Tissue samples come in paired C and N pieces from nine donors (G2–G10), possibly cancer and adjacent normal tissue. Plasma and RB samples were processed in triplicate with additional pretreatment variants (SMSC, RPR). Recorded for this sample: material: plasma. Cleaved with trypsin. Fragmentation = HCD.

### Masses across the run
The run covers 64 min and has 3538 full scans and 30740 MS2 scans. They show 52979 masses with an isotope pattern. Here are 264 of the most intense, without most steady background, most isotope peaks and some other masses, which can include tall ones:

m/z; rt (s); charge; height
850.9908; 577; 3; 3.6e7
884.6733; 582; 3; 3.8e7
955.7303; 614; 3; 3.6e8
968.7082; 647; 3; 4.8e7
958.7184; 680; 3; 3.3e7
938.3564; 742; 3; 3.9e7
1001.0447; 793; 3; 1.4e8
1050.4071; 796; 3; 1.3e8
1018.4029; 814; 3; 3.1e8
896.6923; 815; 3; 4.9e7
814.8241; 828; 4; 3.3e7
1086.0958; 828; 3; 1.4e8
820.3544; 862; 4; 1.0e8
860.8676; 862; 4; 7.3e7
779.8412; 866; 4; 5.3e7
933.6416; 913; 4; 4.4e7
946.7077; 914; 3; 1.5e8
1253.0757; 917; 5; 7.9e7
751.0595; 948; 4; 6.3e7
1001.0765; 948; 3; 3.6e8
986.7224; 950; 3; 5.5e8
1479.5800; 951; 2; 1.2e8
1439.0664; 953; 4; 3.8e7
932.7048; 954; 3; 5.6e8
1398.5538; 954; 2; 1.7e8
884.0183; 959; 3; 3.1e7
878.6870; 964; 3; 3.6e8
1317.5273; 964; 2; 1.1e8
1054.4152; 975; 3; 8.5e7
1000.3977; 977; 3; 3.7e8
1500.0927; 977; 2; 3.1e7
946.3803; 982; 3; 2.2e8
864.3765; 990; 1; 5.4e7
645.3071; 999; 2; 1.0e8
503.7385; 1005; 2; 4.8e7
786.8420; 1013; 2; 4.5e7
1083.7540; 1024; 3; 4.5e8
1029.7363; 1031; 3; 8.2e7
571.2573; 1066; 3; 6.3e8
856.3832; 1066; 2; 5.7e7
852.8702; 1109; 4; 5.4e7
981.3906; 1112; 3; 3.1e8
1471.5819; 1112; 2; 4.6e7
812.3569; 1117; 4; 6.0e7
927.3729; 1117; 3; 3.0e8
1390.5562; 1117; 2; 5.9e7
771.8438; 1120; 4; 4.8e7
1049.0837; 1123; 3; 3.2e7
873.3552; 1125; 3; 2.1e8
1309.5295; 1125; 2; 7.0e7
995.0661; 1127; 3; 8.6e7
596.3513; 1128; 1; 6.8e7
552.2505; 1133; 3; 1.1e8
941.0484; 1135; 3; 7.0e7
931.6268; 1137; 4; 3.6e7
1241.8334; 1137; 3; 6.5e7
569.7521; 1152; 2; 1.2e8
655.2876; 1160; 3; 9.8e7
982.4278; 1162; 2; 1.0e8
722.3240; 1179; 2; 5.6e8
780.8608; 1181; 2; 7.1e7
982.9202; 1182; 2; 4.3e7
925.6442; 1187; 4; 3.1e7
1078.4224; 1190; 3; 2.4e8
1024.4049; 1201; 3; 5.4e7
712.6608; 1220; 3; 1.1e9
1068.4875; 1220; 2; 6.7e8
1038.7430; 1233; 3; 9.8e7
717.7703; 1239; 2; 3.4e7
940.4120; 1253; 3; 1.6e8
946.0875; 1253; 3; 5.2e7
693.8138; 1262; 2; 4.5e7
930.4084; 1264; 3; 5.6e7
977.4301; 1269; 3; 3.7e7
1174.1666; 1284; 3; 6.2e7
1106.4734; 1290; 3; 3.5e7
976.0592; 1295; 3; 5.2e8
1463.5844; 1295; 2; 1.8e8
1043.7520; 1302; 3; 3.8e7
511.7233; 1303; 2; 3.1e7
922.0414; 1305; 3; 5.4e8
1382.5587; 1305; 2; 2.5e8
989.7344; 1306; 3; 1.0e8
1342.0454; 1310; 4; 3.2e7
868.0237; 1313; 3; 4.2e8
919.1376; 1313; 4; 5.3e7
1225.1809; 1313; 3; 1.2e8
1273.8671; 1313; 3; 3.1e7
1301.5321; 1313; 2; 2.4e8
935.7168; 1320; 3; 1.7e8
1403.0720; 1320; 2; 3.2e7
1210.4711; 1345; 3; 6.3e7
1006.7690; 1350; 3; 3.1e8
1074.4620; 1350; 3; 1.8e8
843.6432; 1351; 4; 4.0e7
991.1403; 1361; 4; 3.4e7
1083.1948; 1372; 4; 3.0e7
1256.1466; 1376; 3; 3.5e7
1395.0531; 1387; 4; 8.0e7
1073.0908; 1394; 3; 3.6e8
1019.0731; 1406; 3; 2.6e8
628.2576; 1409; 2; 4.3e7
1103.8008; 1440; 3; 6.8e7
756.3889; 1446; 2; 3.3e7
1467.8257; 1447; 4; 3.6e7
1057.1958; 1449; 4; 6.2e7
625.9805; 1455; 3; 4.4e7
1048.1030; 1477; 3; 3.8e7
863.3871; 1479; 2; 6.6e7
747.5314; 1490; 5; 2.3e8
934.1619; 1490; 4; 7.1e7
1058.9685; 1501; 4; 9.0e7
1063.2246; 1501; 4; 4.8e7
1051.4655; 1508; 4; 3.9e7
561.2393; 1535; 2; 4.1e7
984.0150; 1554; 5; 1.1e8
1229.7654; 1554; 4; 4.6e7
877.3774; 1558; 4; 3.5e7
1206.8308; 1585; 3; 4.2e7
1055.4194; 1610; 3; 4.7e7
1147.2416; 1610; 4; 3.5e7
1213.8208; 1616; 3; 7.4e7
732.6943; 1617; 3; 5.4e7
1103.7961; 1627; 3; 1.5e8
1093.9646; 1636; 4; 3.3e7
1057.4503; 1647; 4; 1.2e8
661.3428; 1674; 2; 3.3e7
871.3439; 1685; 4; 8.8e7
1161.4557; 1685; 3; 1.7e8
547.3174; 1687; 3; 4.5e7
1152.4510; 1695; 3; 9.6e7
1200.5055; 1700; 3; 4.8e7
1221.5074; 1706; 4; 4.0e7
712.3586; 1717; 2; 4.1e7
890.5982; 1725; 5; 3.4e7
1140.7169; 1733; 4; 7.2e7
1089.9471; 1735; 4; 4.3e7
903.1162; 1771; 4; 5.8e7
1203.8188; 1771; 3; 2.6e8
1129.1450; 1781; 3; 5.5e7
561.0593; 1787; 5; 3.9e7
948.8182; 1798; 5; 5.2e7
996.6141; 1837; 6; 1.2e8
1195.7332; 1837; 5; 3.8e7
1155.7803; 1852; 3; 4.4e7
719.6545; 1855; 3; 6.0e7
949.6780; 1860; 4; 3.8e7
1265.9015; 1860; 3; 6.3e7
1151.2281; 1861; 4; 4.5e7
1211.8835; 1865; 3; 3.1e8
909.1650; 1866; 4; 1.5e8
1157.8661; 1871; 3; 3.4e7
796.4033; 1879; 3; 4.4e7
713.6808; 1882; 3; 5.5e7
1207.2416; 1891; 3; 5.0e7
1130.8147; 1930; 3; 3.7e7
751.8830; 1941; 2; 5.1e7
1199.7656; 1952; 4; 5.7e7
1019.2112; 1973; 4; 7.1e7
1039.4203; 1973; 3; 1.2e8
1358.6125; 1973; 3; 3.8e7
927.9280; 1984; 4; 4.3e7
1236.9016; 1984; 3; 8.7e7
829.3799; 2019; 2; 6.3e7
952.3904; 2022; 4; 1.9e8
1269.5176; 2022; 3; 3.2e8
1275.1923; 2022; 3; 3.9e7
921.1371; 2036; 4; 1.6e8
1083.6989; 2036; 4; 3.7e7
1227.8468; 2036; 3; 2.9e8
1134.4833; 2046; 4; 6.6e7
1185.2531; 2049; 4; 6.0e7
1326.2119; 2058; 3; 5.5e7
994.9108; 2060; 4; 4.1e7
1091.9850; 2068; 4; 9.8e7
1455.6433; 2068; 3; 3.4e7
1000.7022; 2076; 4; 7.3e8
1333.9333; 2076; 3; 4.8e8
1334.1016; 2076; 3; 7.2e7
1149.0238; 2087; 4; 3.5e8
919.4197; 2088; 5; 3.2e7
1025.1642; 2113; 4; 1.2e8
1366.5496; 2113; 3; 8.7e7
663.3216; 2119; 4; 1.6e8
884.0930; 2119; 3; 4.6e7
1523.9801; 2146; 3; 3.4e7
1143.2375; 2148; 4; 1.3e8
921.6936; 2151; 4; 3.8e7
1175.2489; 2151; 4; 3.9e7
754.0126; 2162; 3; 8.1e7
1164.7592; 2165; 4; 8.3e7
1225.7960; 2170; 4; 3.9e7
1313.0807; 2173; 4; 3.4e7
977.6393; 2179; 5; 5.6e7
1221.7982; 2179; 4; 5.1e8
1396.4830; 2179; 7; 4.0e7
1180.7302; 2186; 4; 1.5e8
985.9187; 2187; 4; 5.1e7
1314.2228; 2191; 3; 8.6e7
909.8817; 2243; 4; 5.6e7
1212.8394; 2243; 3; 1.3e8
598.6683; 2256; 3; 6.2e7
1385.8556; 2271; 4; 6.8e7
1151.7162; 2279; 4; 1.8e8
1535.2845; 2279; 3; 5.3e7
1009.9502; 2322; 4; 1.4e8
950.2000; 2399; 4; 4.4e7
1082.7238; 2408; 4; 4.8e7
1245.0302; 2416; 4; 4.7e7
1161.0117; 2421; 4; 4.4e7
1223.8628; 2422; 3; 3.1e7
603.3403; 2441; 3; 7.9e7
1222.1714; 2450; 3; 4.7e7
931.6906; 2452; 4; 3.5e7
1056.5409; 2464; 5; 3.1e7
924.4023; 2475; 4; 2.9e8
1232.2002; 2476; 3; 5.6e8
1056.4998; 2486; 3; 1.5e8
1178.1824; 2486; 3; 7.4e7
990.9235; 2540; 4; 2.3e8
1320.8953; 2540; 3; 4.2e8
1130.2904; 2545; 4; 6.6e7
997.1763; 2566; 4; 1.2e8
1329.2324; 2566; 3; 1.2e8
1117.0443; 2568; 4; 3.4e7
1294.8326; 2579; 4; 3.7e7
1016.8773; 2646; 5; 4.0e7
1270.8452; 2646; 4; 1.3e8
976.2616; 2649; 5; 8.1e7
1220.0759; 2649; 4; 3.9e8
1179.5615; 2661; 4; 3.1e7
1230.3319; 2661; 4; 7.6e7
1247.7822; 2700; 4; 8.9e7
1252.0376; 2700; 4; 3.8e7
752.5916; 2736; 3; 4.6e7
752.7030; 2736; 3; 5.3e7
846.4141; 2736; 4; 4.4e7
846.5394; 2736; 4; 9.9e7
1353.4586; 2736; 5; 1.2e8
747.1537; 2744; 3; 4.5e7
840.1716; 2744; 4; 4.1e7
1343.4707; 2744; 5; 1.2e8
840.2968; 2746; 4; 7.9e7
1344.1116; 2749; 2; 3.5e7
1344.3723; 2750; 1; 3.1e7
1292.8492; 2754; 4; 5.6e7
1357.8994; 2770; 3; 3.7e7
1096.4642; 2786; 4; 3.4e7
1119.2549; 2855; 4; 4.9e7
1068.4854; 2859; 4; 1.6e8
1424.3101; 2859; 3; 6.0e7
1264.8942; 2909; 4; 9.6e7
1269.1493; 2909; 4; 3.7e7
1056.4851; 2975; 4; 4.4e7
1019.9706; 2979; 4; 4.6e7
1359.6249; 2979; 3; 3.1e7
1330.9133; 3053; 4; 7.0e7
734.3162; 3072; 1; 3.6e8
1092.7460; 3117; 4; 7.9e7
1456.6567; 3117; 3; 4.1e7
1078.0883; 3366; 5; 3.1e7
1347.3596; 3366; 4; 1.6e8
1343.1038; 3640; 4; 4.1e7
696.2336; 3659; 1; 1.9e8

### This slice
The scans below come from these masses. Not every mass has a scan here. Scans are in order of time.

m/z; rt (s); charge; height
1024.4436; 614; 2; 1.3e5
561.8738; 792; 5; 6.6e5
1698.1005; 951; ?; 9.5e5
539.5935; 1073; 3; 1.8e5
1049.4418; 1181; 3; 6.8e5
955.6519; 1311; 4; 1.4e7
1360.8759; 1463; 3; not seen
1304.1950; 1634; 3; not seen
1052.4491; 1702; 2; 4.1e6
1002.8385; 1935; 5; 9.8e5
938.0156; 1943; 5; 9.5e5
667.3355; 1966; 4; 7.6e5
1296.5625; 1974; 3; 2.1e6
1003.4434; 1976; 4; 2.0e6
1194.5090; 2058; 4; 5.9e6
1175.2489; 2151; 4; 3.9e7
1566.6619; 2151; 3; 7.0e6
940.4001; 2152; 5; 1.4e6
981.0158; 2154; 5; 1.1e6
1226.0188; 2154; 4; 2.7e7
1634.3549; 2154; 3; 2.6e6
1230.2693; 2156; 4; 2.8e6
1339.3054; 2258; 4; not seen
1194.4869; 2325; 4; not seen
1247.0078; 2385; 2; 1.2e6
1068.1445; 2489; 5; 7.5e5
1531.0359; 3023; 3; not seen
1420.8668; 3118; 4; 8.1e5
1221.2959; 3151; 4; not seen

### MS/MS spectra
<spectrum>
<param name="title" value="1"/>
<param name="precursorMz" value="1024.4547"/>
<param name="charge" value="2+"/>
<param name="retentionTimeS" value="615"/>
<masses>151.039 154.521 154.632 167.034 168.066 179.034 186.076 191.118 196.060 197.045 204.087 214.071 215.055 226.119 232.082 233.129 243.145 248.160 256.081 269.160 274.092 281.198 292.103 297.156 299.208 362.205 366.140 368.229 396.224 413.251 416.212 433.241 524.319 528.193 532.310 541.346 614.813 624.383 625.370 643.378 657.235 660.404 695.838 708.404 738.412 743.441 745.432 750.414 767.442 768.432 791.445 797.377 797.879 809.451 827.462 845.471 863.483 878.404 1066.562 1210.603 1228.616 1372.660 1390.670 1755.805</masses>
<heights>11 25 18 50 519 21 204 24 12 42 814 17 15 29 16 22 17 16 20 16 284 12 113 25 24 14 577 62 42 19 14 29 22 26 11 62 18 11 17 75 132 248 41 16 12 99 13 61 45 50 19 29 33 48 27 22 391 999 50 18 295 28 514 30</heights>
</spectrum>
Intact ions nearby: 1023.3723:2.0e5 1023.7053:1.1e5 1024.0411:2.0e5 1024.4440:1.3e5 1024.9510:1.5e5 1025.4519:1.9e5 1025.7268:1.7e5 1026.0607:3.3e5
Putative peptide: no reliable match

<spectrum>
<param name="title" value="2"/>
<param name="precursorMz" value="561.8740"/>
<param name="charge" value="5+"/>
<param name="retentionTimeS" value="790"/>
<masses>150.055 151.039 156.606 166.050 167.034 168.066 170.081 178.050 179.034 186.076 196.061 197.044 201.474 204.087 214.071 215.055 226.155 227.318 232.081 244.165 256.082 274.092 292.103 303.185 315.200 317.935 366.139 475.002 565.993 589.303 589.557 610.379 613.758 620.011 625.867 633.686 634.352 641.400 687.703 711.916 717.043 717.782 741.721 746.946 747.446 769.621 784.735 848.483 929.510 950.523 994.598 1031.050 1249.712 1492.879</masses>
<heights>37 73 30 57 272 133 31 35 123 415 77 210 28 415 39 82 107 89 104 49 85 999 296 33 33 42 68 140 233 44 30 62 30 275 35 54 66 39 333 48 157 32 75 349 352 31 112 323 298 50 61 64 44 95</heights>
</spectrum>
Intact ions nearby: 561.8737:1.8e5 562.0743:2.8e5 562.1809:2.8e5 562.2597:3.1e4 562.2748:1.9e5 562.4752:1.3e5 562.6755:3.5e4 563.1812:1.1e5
Putative peptide: not identified

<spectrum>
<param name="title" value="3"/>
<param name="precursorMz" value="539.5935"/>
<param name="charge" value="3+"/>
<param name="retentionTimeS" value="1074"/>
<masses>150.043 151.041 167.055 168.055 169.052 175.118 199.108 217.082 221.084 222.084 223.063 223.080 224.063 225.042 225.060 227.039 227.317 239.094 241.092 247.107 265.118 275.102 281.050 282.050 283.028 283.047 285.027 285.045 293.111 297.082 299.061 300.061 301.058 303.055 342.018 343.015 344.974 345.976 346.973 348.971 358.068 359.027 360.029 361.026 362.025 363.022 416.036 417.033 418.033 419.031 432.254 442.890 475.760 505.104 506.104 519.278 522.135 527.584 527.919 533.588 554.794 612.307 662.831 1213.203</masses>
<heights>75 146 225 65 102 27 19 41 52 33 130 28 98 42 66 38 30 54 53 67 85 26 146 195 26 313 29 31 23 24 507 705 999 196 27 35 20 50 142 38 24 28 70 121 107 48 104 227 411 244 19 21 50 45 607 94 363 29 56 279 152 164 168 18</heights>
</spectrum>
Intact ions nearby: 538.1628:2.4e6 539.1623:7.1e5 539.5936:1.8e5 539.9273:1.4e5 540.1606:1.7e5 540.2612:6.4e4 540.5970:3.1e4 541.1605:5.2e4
Putative peptide: EYTDASFTNRKER - 90%
Fragment ions:
- 175.118: y(1)+
- 265.118: a(2)+
- 275.102: b(2)-H2O+
- 293.111: b(2)+
- 432.254: y(3)+
- 475.760: y(7)++
- 519.278: y(8)++
- 533.588: prec-H2O+++
- 554.794: y(9)++
- 612.307: y(10)++
- 662.831: y(11)++

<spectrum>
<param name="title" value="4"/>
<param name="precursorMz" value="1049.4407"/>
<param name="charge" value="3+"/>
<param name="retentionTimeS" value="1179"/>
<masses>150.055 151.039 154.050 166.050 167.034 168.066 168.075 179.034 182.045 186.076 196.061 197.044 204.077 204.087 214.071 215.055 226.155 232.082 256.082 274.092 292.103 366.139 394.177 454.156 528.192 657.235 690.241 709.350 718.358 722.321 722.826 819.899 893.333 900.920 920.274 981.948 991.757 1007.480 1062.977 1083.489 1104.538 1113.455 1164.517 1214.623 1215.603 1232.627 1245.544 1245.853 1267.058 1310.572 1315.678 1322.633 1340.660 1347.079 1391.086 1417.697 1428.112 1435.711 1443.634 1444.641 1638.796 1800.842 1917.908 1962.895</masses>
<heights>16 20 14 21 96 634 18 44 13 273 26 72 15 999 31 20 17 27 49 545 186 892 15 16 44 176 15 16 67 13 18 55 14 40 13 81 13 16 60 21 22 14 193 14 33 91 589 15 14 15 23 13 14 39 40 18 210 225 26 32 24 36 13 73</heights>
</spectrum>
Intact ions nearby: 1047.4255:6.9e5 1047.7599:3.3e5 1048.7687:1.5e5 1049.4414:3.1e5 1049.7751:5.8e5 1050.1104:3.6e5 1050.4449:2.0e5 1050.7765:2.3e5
Putative peptide: KPEKEASN[+1913.6770]SSR - 90%
Fragment ions:
- 168.066: HexNAc-2H2O oxonium
- 186.076: HexNAc-H2O oxonium
- 204.087: HexNAc oxonium
- 226.155: b(2)+
- 274.092: NeuAc-H2O oxonium
- 292.103: NeuAc oxonium
- 366.139: HexHexNAc oxonium
- 528.192: Hex2HexNAc oxonium
- 657.235: HexHexNAcNeuAc oxonium
- 718.358: Y1++
- 819.899: Y2++
- 900.920: Y3++
- 981.948: Y4++
- 1007.480: y(9)+
- 1062.977: Y5++
- 1104.538: y(10)+
- 1232.627: Y0+
- 1435.711: Y1+
- 1638.796: Y2+
- 1800.842: Y3+
- 1962.895: Y4+

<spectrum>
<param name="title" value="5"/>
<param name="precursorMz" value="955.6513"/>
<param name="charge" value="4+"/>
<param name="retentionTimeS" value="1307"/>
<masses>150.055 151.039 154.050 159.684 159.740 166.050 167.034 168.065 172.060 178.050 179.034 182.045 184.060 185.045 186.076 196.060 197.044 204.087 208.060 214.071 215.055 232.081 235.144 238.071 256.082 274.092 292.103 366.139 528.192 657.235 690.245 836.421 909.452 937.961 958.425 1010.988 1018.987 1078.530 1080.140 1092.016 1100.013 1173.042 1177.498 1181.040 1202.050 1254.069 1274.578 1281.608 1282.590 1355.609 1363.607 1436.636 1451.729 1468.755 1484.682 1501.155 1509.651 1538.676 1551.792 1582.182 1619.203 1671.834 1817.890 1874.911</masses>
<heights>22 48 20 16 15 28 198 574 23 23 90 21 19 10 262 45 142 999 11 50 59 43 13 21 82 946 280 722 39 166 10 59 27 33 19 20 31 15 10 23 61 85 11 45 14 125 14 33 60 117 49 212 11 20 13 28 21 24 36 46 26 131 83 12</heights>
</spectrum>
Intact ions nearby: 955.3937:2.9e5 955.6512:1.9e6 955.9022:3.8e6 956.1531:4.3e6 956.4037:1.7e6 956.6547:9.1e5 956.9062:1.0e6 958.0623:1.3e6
Putative peptide: no peptide assigned

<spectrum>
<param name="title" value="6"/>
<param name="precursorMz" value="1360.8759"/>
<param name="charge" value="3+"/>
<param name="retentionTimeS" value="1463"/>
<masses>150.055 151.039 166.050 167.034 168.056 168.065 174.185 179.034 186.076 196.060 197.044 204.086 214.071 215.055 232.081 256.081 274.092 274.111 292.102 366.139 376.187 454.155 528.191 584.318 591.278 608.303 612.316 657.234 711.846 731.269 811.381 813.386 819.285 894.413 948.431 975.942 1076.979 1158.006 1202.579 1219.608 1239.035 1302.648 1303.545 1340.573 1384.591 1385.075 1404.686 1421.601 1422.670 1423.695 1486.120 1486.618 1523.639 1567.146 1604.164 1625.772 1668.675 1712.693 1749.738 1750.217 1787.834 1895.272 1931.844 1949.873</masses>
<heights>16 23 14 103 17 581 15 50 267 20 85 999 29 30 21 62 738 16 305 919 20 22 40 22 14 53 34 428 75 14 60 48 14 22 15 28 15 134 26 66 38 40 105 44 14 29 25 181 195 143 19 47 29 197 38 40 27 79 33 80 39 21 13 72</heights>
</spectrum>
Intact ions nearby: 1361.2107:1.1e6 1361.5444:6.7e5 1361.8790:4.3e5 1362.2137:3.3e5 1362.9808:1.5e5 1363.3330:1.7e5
Putative peptide: EVFVHPN[+2861.0001]YSK - 90%
Fragment ions:
- 168.065: HexNAc-2H2O oxonium
- 186.076: HexNAc-H2O oxonium
- 204.086: HexNAc oxonium
- 274.092: NeuAc-H2O oxonium
- 292.102: NeuAc oxonium
- 366.139: HexHexNAc oxonium
- 376.187: b(3)+
- 528.191: Hex2HexNAc oxonium
- 584.318: a(5)+
- 591.278: y(5)-NH3+
- 608.303: y(5)+
- 612.316: b(5)+
- 657.234: HexHexNAcNeuAc oxonium
- 711.846: Y1++
- 813.386: Y2++
- 894.413: Y3++
- 1219.608: Y0+
- 1422.670: Y1+
- 1625.772: Y2+
- 1787.834: Y3+
- 1949.873: Y4+

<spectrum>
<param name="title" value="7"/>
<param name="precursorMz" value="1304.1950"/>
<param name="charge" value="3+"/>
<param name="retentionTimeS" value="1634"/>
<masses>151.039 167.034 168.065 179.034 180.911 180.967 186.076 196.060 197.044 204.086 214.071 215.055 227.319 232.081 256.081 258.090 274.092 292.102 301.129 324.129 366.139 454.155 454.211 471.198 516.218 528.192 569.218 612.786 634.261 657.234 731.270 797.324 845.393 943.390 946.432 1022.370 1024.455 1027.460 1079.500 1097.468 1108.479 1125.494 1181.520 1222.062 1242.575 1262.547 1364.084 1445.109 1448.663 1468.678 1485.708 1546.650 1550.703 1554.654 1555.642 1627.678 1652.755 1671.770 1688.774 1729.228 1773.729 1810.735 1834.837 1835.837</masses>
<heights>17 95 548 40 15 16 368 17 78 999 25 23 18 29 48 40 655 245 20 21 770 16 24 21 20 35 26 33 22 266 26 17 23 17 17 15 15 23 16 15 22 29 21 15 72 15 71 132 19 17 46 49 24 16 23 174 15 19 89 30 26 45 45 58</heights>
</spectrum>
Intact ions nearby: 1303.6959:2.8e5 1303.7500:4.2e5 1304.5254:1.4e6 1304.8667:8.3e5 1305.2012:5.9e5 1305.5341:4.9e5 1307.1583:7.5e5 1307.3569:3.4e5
Putative peptide: EGHFYYN[+2424.8671]ISEVK - 90%
Fragment ions:
- 168.065: HexNAc-2H2O oxonium
- 186.076: HexNAc-H2O oxonium
- 204.086: HexNAc oxonium
- 274.092: NeuAc-H2O oxonium
- 292.102: NeuAc oxonium
- 324.129: b(3)+
- 366.139: HexHexNAc oxonium
- 471.198: b(4)+
- 528.192: Hex2HexNAc oxonium
- 634.261: b(5)+
- 657.234: HexHexNAcNeuAc oxonium
- 797.324: b(6)+
- 946.432: Y2++
- 1024.455: b(8)+
- 1027.460: Y3++
- 1108.479: Y4++
- 1485.708: Y0+
- 1688.774: Y1+
- 1834.837: Y1+Fuc+
- 1835.837: Y1+Fuc+ iso1

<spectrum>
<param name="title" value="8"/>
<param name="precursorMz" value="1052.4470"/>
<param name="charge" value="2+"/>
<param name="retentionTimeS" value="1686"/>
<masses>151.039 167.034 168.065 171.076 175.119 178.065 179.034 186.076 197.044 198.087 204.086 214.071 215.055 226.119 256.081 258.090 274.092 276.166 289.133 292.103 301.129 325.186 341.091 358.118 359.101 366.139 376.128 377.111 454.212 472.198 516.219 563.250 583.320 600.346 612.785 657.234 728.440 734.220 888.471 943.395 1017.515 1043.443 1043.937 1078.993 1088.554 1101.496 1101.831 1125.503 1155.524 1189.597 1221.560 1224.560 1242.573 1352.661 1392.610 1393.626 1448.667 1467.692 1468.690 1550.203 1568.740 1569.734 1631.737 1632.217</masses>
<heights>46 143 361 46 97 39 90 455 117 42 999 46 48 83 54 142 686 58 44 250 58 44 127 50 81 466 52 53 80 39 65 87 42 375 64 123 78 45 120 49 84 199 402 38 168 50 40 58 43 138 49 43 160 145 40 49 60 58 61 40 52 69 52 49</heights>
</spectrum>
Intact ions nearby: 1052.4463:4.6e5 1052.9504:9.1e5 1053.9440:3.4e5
Putative peptide: QSC[+57.0215]C[+57.0215]TDYTAEC[+57.0215]KPQVTR - 99%
Fragment ions:
- 175.119: y(1)+
- 198.087: b(2)-H2O+
- 276.166: y(2)+
- 325.186: PQV internal
- 358.118: b(3)-H2O+
- 359.101: b(3)-NH3+
- 376.128: b(3)+
- 377.111: C[+57.0215]TD internal
- 583.320: y(5)-NH3+
- 600.346: y(5)+
- 728.440: y(6)+
- 734.220: b(6)-H2O+
- 888.471: y(7)+
- 1017.515: y(8)+
- 1043.443: prec-H2O++
- 1043.937: prec-NH3++
- 1088.554: y(9)+
- 1189.597: y(10)+
- 1352.661: y(11)+
- 1467.692: y(12)+
- 1468.690: y(12)+ iso1
- 1568.740: y(13)+
- 1569.734: y(13)+ iso1

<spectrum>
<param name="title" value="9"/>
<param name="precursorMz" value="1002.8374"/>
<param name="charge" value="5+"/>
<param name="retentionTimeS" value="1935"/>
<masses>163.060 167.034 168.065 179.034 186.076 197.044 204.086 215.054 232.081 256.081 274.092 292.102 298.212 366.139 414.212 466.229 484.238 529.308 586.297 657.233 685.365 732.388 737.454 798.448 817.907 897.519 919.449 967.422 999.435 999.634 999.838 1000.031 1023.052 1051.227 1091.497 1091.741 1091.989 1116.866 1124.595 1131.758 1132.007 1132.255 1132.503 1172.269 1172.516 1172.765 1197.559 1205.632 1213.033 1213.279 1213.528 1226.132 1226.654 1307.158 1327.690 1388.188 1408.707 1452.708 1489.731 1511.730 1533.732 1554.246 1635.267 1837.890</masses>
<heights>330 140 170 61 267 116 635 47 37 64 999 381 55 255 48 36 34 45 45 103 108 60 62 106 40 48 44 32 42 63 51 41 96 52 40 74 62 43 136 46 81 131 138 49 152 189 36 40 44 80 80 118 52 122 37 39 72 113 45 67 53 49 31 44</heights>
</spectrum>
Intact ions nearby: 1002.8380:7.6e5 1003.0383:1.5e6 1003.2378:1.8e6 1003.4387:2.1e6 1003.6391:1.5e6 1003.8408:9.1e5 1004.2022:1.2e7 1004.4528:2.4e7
Putative peptide: unknown

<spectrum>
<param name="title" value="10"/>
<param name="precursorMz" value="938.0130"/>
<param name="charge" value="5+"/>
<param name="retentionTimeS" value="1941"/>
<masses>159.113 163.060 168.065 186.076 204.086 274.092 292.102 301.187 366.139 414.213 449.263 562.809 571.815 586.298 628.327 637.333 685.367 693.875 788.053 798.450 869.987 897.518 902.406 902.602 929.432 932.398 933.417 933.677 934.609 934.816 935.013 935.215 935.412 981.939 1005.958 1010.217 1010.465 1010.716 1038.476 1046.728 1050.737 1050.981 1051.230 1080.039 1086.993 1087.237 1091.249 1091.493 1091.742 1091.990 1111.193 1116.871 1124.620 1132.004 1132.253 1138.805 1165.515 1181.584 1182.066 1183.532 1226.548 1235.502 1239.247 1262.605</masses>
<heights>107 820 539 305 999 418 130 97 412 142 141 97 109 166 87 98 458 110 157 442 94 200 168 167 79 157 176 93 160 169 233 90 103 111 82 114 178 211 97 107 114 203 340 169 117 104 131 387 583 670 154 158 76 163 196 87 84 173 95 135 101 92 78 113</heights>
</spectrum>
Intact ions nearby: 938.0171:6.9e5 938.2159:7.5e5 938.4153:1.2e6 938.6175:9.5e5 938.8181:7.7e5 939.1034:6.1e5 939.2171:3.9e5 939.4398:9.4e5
Putative peptide: YLHTAVIVSGTMLVFGGNTHNDTSMSHGAK, glycosylated (about 1541 Da of glycan, composition uncertain) - 90%
Fragment ions:
- 168.065: HexNAc-2H2O oxonium
- 186.076: HexNAc-H2O oxonium
- 204.086: HexNAc oxonium
- 366.139: HexHexNAc oxonium
- 414.213: b(3)+
- 449.263: b(8)++
- 562.809: b(11)-H2O++
- 571.815: b(11)++
- 586.298: b(5)+
- 628.327: b(12)-H2O++
- 637.333: b(12)++
- 685.367: b(6)+
- 693.875: b(13)++
- 798.450: b(7)+
- 897.518: b(8)+
- 933.417: y(9)+
- 1010.217: Y5++++
- 1010.465: Y5++++ iso1
- 1010.716: Y5++++ iso2
- 1116.871: Y1+++
- 1124.620: b(11)-H2O+

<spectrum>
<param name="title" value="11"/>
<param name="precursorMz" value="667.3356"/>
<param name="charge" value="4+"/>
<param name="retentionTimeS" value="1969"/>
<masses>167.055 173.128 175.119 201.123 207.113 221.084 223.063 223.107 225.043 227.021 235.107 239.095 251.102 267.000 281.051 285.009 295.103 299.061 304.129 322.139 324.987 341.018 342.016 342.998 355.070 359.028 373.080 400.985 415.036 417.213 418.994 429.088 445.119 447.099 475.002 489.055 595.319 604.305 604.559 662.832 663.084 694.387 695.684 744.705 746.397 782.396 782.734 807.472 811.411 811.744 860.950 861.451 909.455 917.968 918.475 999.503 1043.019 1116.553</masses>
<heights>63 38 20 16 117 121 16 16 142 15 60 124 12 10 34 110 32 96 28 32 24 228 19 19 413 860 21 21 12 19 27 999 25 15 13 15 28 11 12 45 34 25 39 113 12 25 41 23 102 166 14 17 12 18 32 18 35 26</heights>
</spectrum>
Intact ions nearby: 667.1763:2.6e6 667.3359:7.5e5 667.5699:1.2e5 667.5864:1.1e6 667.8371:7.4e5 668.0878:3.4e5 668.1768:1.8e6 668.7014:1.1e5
Putative peptide: AYSLFSYNTQGRDNELLVYKER - 99%
Fragment ions:
- 175.119: y(1)+
- 207.113: a(2)+
- 235.107: b(2)+
- 304.129: b(3)-H2O+
- 322.139: b(3)+
- 417.213: b(4)-H2O+
- 595.319: y(4)+
- 662.832: prec-H2O++++
- 663.084: prec-NH3++++
- 694.387: y(5)+
- 695.684: y(17)+++
- 744.705: y(18)+++
- 746.397: y(12)++
- 782.396: y(19)+++
- 782.734: y(19)+++ iso1
- 807.472: y(6)+
- 811.411: y(20)+++
- 811.744: y(20)+++ iso1
- 860.950: y(14)++
- 861.451: y(14)++ iso1
- 909.455: y(15)-NH3++
- 917.968: y(15)++
- 918.475: y(15)++ iso1
- 999.503: y(16)++
- 1043.019: y(17)++
- 1116.553: y(18)++

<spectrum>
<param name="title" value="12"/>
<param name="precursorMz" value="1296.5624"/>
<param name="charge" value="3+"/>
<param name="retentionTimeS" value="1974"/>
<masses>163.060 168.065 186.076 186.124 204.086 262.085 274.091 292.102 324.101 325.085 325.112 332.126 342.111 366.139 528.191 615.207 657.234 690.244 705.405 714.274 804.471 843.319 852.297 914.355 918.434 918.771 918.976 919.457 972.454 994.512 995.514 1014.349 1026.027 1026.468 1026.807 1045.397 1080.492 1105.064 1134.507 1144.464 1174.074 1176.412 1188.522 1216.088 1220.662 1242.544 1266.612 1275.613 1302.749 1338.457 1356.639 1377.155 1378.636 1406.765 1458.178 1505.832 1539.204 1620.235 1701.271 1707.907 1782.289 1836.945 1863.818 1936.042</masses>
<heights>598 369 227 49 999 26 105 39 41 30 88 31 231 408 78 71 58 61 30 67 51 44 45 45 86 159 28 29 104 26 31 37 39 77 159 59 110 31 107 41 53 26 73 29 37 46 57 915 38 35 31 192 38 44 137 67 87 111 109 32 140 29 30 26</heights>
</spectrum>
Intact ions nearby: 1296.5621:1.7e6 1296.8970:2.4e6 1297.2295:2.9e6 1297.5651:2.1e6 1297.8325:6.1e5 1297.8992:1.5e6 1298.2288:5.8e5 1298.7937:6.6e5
Putative peptide: LAGKPTHVNVSVVMAEVDGTC[+57.0215]Y plus an N-glycan near 1541 Da; its composition is open - 90%
Fragment ions:
- 168.065: HexNAc-2H2O oxonium
- 186.076: HexNAc-H2O oxonium
- 186.124: GK internal
- 204.086: HexNAc oxonium
- 262.085: TC[+57.0215] internal
- 324.101: y(2)-H2O+
- 332.126: MAE internal
- 342.111: y(2)+
- 366.139: HexHexNAc oxonium
- 528.191: Hex2HexNAc oxonium
- 615.207: y(5)+
- 705.405: b(7)+
- 714.274: y(6)+
- 804.471: b(8)+
- 843.319: y(7)+
- 914.355: y(8)+
- 918.434: Y2+++
- 918.771: Y2+++ iso1
- 972.454: Y3+++
- 994.512: b(20)-H2O++
- 1026.468: Y4+++
- 1026.807: Y4+++ iso1
- 1045.397: y(9)+
- 1080.492: Y5+++
- 1144.464: y(10)+
- 1174.074: Y0++
- 1275.613: Y1++
- 1302.749: b(13)+
- 1377.155: Y2++
- 1458.178: Y3++
- 1539.204: Y4++
- 1620.235: Y5++
- 1863.818: y(17)-NH3+

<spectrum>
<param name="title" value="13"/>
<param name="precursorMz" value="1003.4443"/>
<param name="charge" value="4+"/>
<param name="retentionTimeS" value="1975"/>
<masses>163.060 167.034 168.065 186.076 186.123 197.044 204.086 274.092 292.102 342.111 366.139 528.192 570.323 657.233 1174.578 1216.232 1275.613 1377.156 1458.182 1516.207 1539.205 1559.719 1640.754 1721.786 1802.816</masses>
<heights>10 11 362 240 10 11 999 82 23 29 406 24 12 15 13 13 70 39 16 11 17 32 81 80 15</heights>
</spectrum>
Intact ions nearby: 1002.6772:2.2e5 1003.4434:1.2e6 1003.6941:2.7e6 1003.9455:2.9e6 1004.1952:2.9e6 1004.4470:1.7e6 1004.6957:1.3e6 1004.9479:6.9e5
Putative peptide: unassigned

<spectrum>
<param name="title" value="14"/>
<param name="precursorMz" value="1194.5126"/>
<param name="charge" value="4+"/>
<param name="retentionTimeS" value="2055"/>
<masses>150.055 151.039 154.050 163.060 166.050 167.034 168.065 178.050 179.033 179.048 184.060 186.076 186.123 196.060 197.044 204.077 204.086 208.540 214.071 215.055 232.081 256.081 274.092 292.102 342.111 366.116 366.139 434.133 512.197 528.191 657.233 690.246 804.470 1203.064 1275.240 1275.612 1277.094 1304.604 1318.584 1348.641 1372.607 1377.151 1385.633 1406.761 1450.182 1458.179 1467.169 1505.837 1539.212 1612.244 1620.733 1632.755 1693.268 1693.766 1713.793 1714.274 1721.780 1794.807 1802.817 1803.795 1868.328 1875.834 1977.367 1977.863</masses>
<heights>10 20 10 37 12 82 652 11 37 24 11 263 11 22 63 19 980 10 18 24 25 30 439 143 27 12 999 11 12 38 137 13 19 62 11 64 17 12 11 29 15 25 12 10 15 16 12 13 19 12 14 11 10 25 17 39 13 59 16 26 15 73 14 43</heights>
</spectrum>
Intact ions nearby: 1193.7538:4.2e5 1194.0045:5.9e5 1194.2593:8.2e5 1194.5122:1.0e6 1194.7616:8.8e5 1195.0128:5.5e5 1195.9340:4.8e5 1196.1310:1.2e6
Putative peptide: unidentified

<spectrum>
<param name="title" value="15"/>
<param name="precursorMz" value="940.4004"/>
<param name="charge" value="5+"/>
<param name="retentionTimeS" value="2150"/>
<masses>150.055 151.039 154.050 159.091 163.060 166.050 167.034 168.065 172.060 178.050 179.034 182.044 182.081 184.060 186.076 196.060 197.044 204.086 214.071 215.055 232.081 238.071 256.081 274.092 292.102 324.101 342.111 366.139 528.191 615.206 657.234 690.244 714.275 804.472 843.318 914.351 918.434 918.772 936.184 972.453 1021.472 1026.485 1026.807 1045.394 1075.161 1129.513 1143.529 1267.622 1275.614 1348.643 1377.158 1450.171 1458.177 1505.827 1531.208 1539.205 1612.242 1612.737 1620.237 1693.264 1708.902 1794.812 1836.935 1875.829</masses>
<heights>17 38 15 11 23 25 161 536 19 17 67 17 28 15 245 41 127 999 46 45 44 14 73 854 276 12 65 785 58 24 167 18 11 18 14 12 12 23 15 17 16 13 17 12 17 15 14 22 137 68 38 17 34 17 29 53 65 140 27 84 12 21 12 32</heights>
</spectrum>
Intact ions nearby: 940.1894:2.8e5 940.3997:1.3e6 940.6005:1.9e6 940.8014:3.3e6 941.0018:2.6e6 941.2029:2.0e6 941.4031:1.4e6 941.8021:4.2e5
Putative peptide: LAGKPTHVN[+2350.8304]VSVVMAEVDGTC[+57.0215]Y - 90%
Fragment ions:
- 168.065: HexNAc-2H2O oxonium
- 182.081: y(1)+
- 186.076: HexNAc-H2O oxonium
- 204.086: HexNAc oxonium
- 274.092: NeuAc-H2O oxonium
- 292.102: NeuAc oxonium
- 324.101: y(2)-H2O+
- 342.111: y(2)+
- 366.139: HexHexNAc oxonium
- 528.191: Hex2HexNAc oxonium
- 615.206: y(5)+
- 657.234: HexHexNAcNeuAc oxonium
- 714.275: y(6)+
- 804.472: b(8)+
- 843.318: y(7)+
- 914.351: y(8)+
- 918.434: Y2+++
- 918.772: Y2+++ iso1
- 972.453: Y3+++
- 1045.394: y(9)+
- 1275.614: Y1++
- 1348.643: Y1+Fuc++
- 1377.158: Y2++
- 1450.171: Y2+Fuc++
- 1458.177: Y3++
- 1539.205: Y4++
- 1620.237: Y5++

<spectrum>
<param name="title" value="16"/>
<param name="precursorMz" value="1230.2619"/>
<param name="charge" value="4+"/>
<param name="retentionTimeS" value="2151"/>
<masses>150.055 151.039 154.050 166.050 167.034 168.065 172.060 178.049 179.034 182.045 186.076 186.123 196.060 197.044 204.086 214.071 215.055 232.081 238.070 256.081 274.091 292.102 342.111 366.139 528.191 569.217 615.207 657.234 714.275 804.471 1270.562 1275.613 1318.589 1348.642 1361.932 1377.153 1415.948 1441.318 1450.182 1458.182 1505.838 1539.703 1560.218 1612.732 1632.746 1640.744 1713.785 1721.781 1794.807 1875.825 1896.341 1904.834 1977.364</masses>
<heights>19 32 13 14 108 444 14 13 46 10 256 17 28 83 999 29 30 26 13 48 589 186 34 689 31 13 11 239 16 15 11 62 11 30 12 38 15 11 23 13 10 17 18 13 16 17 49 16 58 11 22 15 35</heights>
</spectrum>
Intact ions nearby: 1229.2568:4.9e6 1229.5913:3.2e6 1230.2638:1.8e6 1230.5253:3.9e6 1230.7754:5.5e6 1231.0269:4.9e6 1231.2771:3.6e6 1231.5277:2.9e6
Putative peptide: none found

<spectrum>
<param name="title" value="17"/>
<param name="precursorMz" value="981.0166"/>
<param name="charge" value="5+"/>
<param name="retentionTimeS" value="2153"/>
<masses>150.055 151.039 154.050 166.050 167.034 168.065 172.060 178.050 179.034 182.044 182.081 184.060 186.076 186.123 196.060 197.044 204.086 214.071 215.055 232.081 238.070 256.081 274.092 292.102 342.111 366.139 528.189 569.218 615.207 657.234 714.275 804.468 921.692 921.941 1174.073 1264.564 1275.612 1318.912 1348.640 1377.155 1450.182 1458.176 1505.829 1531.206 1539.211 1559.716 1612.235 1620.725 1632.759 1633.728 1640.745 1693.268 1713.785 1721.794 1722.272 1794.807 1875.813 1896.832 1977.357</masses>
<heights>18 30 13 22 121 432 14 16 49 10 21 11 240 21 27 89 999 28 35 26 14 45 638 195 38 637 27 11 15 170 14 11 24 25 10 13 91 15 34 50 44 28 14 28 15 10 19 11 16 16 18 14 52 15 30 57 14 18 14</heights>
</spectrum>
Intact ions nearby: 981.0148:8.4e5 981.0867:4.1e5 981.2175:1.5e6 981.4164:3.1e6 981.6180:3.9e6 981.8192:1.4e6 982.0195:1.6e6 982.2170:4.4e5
Putative peptide: LAGKPTHVN[+2553.9097]VSVVMAEVDGTC[+57.0215]Y - 90%
Fragment ions:
- 168.065: HexNAc-2H2O oxonium
- 182.081: y(1)+
- 186.076: HexNAc-H2O oxonium
- 186.123: GK internal
- 204.086: HexNAc oxonium
- 274.092: NeuAc-H2O oxonium
- 292.102: NeuAc oxonium
- 342.111: y(2)+
- 366.139: HexHexNAc oxonium
- 528.189: Hex2HexNAc oxonium
- 615.207: y(5)+
- 657.234: HexHexNAcNeuAc oxonium
- 714.275: y(6)+
- 804.468: b(8)+
- 1174.073: Y0++
- 1275.612: Y1++
- 1348.640: Y1+Fuc++
- 1377.155: Y2++
- 1450.182: Y2+Fuc++
- 1458.176: Y3++
- 1539.211: Y4++

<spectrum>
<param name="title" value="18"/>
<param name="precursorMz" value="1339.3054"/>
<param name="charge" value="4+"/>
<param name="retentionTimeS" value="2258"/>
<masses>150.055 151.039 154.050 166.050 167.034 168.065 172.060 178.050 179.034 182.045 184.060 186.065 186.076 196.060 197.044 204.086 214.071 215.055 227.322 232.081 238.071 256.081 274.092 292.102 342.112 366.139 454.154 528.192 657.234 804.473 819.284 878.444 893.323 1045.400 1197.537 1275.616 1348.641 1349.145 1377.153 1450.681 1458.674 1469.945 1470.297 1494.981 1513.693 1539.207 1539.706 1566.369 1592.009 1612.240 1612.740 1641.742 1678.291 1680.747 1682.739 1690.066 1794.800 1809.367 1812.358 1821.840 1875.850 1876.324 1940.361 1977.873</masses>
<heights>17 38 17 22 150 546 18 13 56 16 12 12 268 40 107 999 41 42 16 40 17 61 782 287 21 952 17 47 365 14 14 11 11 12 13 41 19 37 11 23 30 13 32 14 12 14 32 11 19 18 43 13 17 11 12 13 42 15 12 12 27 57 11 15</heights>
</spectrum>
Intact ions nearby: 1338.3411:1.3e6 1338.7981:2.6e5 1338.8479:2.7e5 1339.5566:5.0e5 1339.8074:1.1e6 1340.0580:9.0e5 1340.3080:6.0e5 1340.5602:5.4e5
Putative peptide: unknown

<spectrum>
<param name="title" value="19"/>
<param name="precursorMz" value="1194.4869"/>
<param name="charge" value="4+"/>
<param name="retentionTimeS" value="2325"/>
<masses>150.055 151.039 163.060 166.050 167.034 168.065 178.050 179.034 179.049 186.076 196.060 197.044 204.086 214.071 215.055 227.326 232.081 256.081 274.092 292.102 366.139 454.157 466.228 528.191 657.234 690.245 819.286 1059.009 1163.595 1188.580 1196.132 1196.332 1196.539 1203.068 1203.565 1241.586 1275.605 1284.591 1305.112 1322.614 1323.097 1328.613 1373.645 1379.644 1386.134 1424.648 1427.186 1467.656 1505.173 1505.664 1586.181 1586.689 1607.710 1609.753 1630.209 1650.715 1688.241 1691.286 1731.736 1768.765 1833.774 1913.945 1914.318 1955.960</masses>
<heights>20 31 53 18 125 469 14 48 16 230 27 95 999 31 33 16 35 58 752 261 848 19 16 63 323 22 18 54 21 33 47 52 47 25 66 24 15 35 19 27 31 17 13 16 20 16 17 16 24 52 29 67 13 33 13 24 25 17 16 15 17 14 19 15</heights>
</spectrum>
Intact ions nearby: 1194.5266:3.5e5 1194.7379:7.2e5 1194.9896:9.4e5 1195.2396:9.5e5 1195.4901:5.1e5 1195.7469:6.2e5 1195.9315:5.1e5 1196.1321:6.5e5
Putative peptide: unidentified

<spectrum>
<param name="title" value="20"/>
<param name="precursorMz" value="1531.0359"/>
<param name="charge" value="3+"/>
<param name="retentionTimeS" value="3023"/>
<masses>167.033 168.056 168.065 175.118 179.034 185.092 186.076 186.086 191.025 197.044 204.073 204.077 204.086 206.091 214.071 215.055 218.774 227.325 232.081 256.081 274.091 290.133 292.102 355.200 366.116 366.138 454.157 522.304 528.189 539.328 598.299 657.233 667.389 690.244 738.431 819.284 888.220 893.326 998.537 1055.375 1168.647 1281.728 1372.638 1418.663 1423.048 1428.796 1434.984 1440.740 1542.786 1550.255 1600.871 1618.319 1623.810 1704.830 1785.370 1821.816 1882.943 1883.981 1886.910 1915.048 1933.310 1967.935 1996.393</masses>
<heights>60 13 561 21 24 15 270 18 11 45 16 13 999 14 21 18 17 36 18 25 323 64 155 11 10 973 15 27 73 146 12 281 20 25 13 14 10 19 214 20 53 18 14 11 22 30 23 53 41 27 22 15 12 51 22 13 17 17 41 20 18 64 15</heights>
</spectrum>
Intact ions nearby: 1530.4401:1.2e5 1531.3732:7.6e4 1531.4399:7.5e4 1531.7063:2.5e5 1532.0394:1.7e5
Putative peptide: GMN[+1913.6770]LTVFGGTVTAFLGIPYAQPPLGR - 90%
Fragment ions:
- 168.065: HexNAc-2H2O oxonium
- 175.118: y(1)+
- 186.076: HexNAc-H2O oxonium
- 204.086: HexNAc oxonium
- 274.091: NeuAc-H2O oxonium
- 292.102: NeuAc oxonium
- 366.138: HexHexNAc oxonium
- 522.304: y(5)-NH3+
- 528.189: Hex2HexNAc oxonium
- 539.328: y(5)+
- 598.299: b(6)-H2O+
- 657.233: HexHexNAcNeuAc oxonium
- 667.389: y(6)+
- 738.431: y(7)+
- 998.537: y(9)+
- 1168.647: y(11)+
- 1281.728: y(12)+
- 1428.796: y(13)+
- 1440.740: Y1++
- 1600.871: y(15)+
- 1785.370: Y5++
- 1915.048: y(19)+

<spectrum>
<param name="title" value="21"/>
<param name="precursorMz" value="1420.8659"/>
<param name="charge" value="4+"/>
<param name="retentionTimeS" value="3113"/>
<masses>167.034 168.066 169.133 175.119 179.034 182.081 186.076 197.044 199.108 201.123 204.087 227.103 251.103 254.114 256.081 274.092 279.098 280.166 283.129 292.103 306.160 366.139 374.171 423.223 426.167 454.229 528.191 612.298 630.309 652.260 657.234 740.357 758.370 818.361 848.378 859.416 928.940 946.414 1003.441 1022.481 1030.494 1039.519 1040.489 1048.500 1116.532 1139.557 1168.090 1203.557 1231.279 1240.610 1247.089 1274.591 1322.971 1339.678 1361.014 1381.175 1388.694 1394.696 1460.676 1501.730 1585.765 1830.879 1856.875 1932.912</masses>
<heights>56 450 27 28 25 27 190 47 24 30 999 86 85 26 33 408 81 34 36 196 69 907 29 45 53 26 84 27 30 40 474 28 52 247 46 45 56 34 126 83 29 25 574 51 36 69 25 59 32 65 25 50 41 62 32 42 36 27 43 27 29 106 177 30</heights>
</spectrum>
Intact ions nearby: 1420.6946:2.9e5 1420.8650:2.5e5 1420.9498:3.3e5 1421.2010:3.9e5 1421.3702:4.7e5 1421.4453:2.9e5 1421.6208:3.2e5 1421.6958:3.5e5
Putative peptide: none found

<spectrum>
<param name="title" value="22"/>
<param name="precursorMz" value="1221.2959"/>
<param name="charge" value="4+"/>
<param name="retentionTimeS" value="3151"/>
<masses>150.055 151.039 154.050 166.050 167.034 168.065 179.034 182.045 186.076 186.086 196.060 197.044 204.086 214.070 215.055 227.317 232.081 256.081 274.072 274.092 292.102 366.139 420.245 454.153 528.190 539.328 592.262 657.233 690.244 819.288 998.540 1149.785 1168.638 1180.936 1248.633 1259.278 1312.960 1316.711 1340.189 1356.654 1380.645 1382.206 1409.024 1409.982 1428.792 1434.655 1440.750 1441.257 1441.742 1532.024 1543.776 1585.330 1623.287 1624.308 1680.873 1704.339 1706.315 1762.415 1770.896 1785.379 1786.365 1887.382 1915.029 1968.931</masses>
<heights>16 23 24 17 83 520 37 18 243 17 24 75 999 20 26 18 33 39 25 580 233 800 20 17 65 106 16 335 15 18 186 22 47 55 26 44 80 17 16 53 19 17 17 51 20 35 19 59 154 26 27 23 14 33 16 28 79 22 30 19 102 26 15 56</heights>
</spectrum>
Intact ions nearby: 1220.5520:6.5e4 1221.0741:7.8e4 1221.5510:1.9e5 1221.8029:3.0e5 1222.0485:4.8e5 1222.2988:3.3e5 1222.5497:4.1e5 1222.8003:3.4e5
Putative peptide: GMN[+2204.7724]LTVFGGTVTAFLGIPYAQPPLGR - 90%
Fragment ions:
- 168.065: HexNAc-2H2O oxonium
- 186.076: HexNAc-H2O oxonium
- 204.086: HexNAc oxonium
- 274.092: NeuAc-H2O oxonium
- 292.102: NeuAc oxonium
- 366.139: HexHexNAc oxonium
- 528.190: Hex2HexNAc oxonium
- 539.328: y(5)+
- 657.233: HexHexNAcNeuAc oxonium
- 998.540: y(9)+
- 1168.638: y(11)+
- 1428.792: y(13)+
- 1440.750: Y1++
- 1441.257: Y1++ iso1
- 1623.287: Y3++
- 1704.339: Y4++
- 1785.379: Y5++
- 1915.029: y(19)+

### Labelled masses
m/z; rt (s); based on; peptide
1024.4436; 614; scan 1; unknown
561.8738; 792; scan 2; unknown
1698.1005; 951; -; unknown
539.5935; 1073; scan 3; EYTDASFTNRKER
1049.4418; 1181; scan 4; KPEKEASN[+1913.6770]SSR
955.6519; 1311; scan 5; unknown
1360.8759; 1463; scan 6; EVFVHPN[+2861.0001]YSK
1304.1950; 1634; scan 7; EGHFYYN[+2424.8671]ISEVK
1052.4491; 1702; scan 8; QSC[+57.0215]C[+57.0215]TDYTAEC[+57.0215]KPQVTR
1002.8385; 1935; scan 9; unknown
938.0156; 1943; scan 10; YLHTAVIVSGTMLVFGGNTHNDTSMSHGAK carrying about 1541 Da of N-glycan of unsettled composition
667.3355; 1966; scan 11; AYSLFSYNTQGRDNELLVYKER
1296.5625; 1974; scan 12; LAGKPTHVNVSVVMAEVDGTC[+57.0215]Y carrying about 1541 Da of N-glycan of unsettled composition
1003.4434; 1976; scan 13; unknown
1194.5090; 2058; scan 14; unknown
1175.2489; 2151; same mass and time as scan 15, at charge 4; LAGKPTHVN[+2350.8304]VSVVMAEVDGTC[+57.0215]Y
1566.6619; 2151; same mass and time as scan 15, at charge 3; LAGKPTHVN[+2350.8304]VSVVMAEVDGTC[+57.0215]Y
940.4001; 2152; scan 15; LAGKPTHVN[+2350.8304]VSVVMAEVDGTC[+57.0215]Y
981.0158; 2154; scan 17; LAGKPTHVN[+2553.9097]VSVVMAEVDGTC[+57.0215]Y
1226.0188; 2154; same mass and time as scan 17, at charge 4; LAGKPTHVN[+2553.9097]VSVVMAEVDGTC[+57.0215]Y
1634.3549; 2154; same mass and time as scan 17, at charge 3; LAGKPTHVN[+2553.9097]VSVVMAEVDGTC[+57.0215]Y
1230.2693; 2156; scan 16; unknown
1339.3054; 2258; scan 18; unknown
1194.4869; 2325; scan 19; unknown
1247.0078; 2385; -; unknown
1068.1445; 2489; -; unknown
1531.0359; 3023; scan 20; GMN[+1913.6770]LTVFGGTVTAFLGIPYAQPPLGR
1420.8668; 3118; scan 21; unknown
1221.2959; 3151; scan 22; GMN[+2204.7724]LTVFGGTVTAFLGIPYAQPPLGR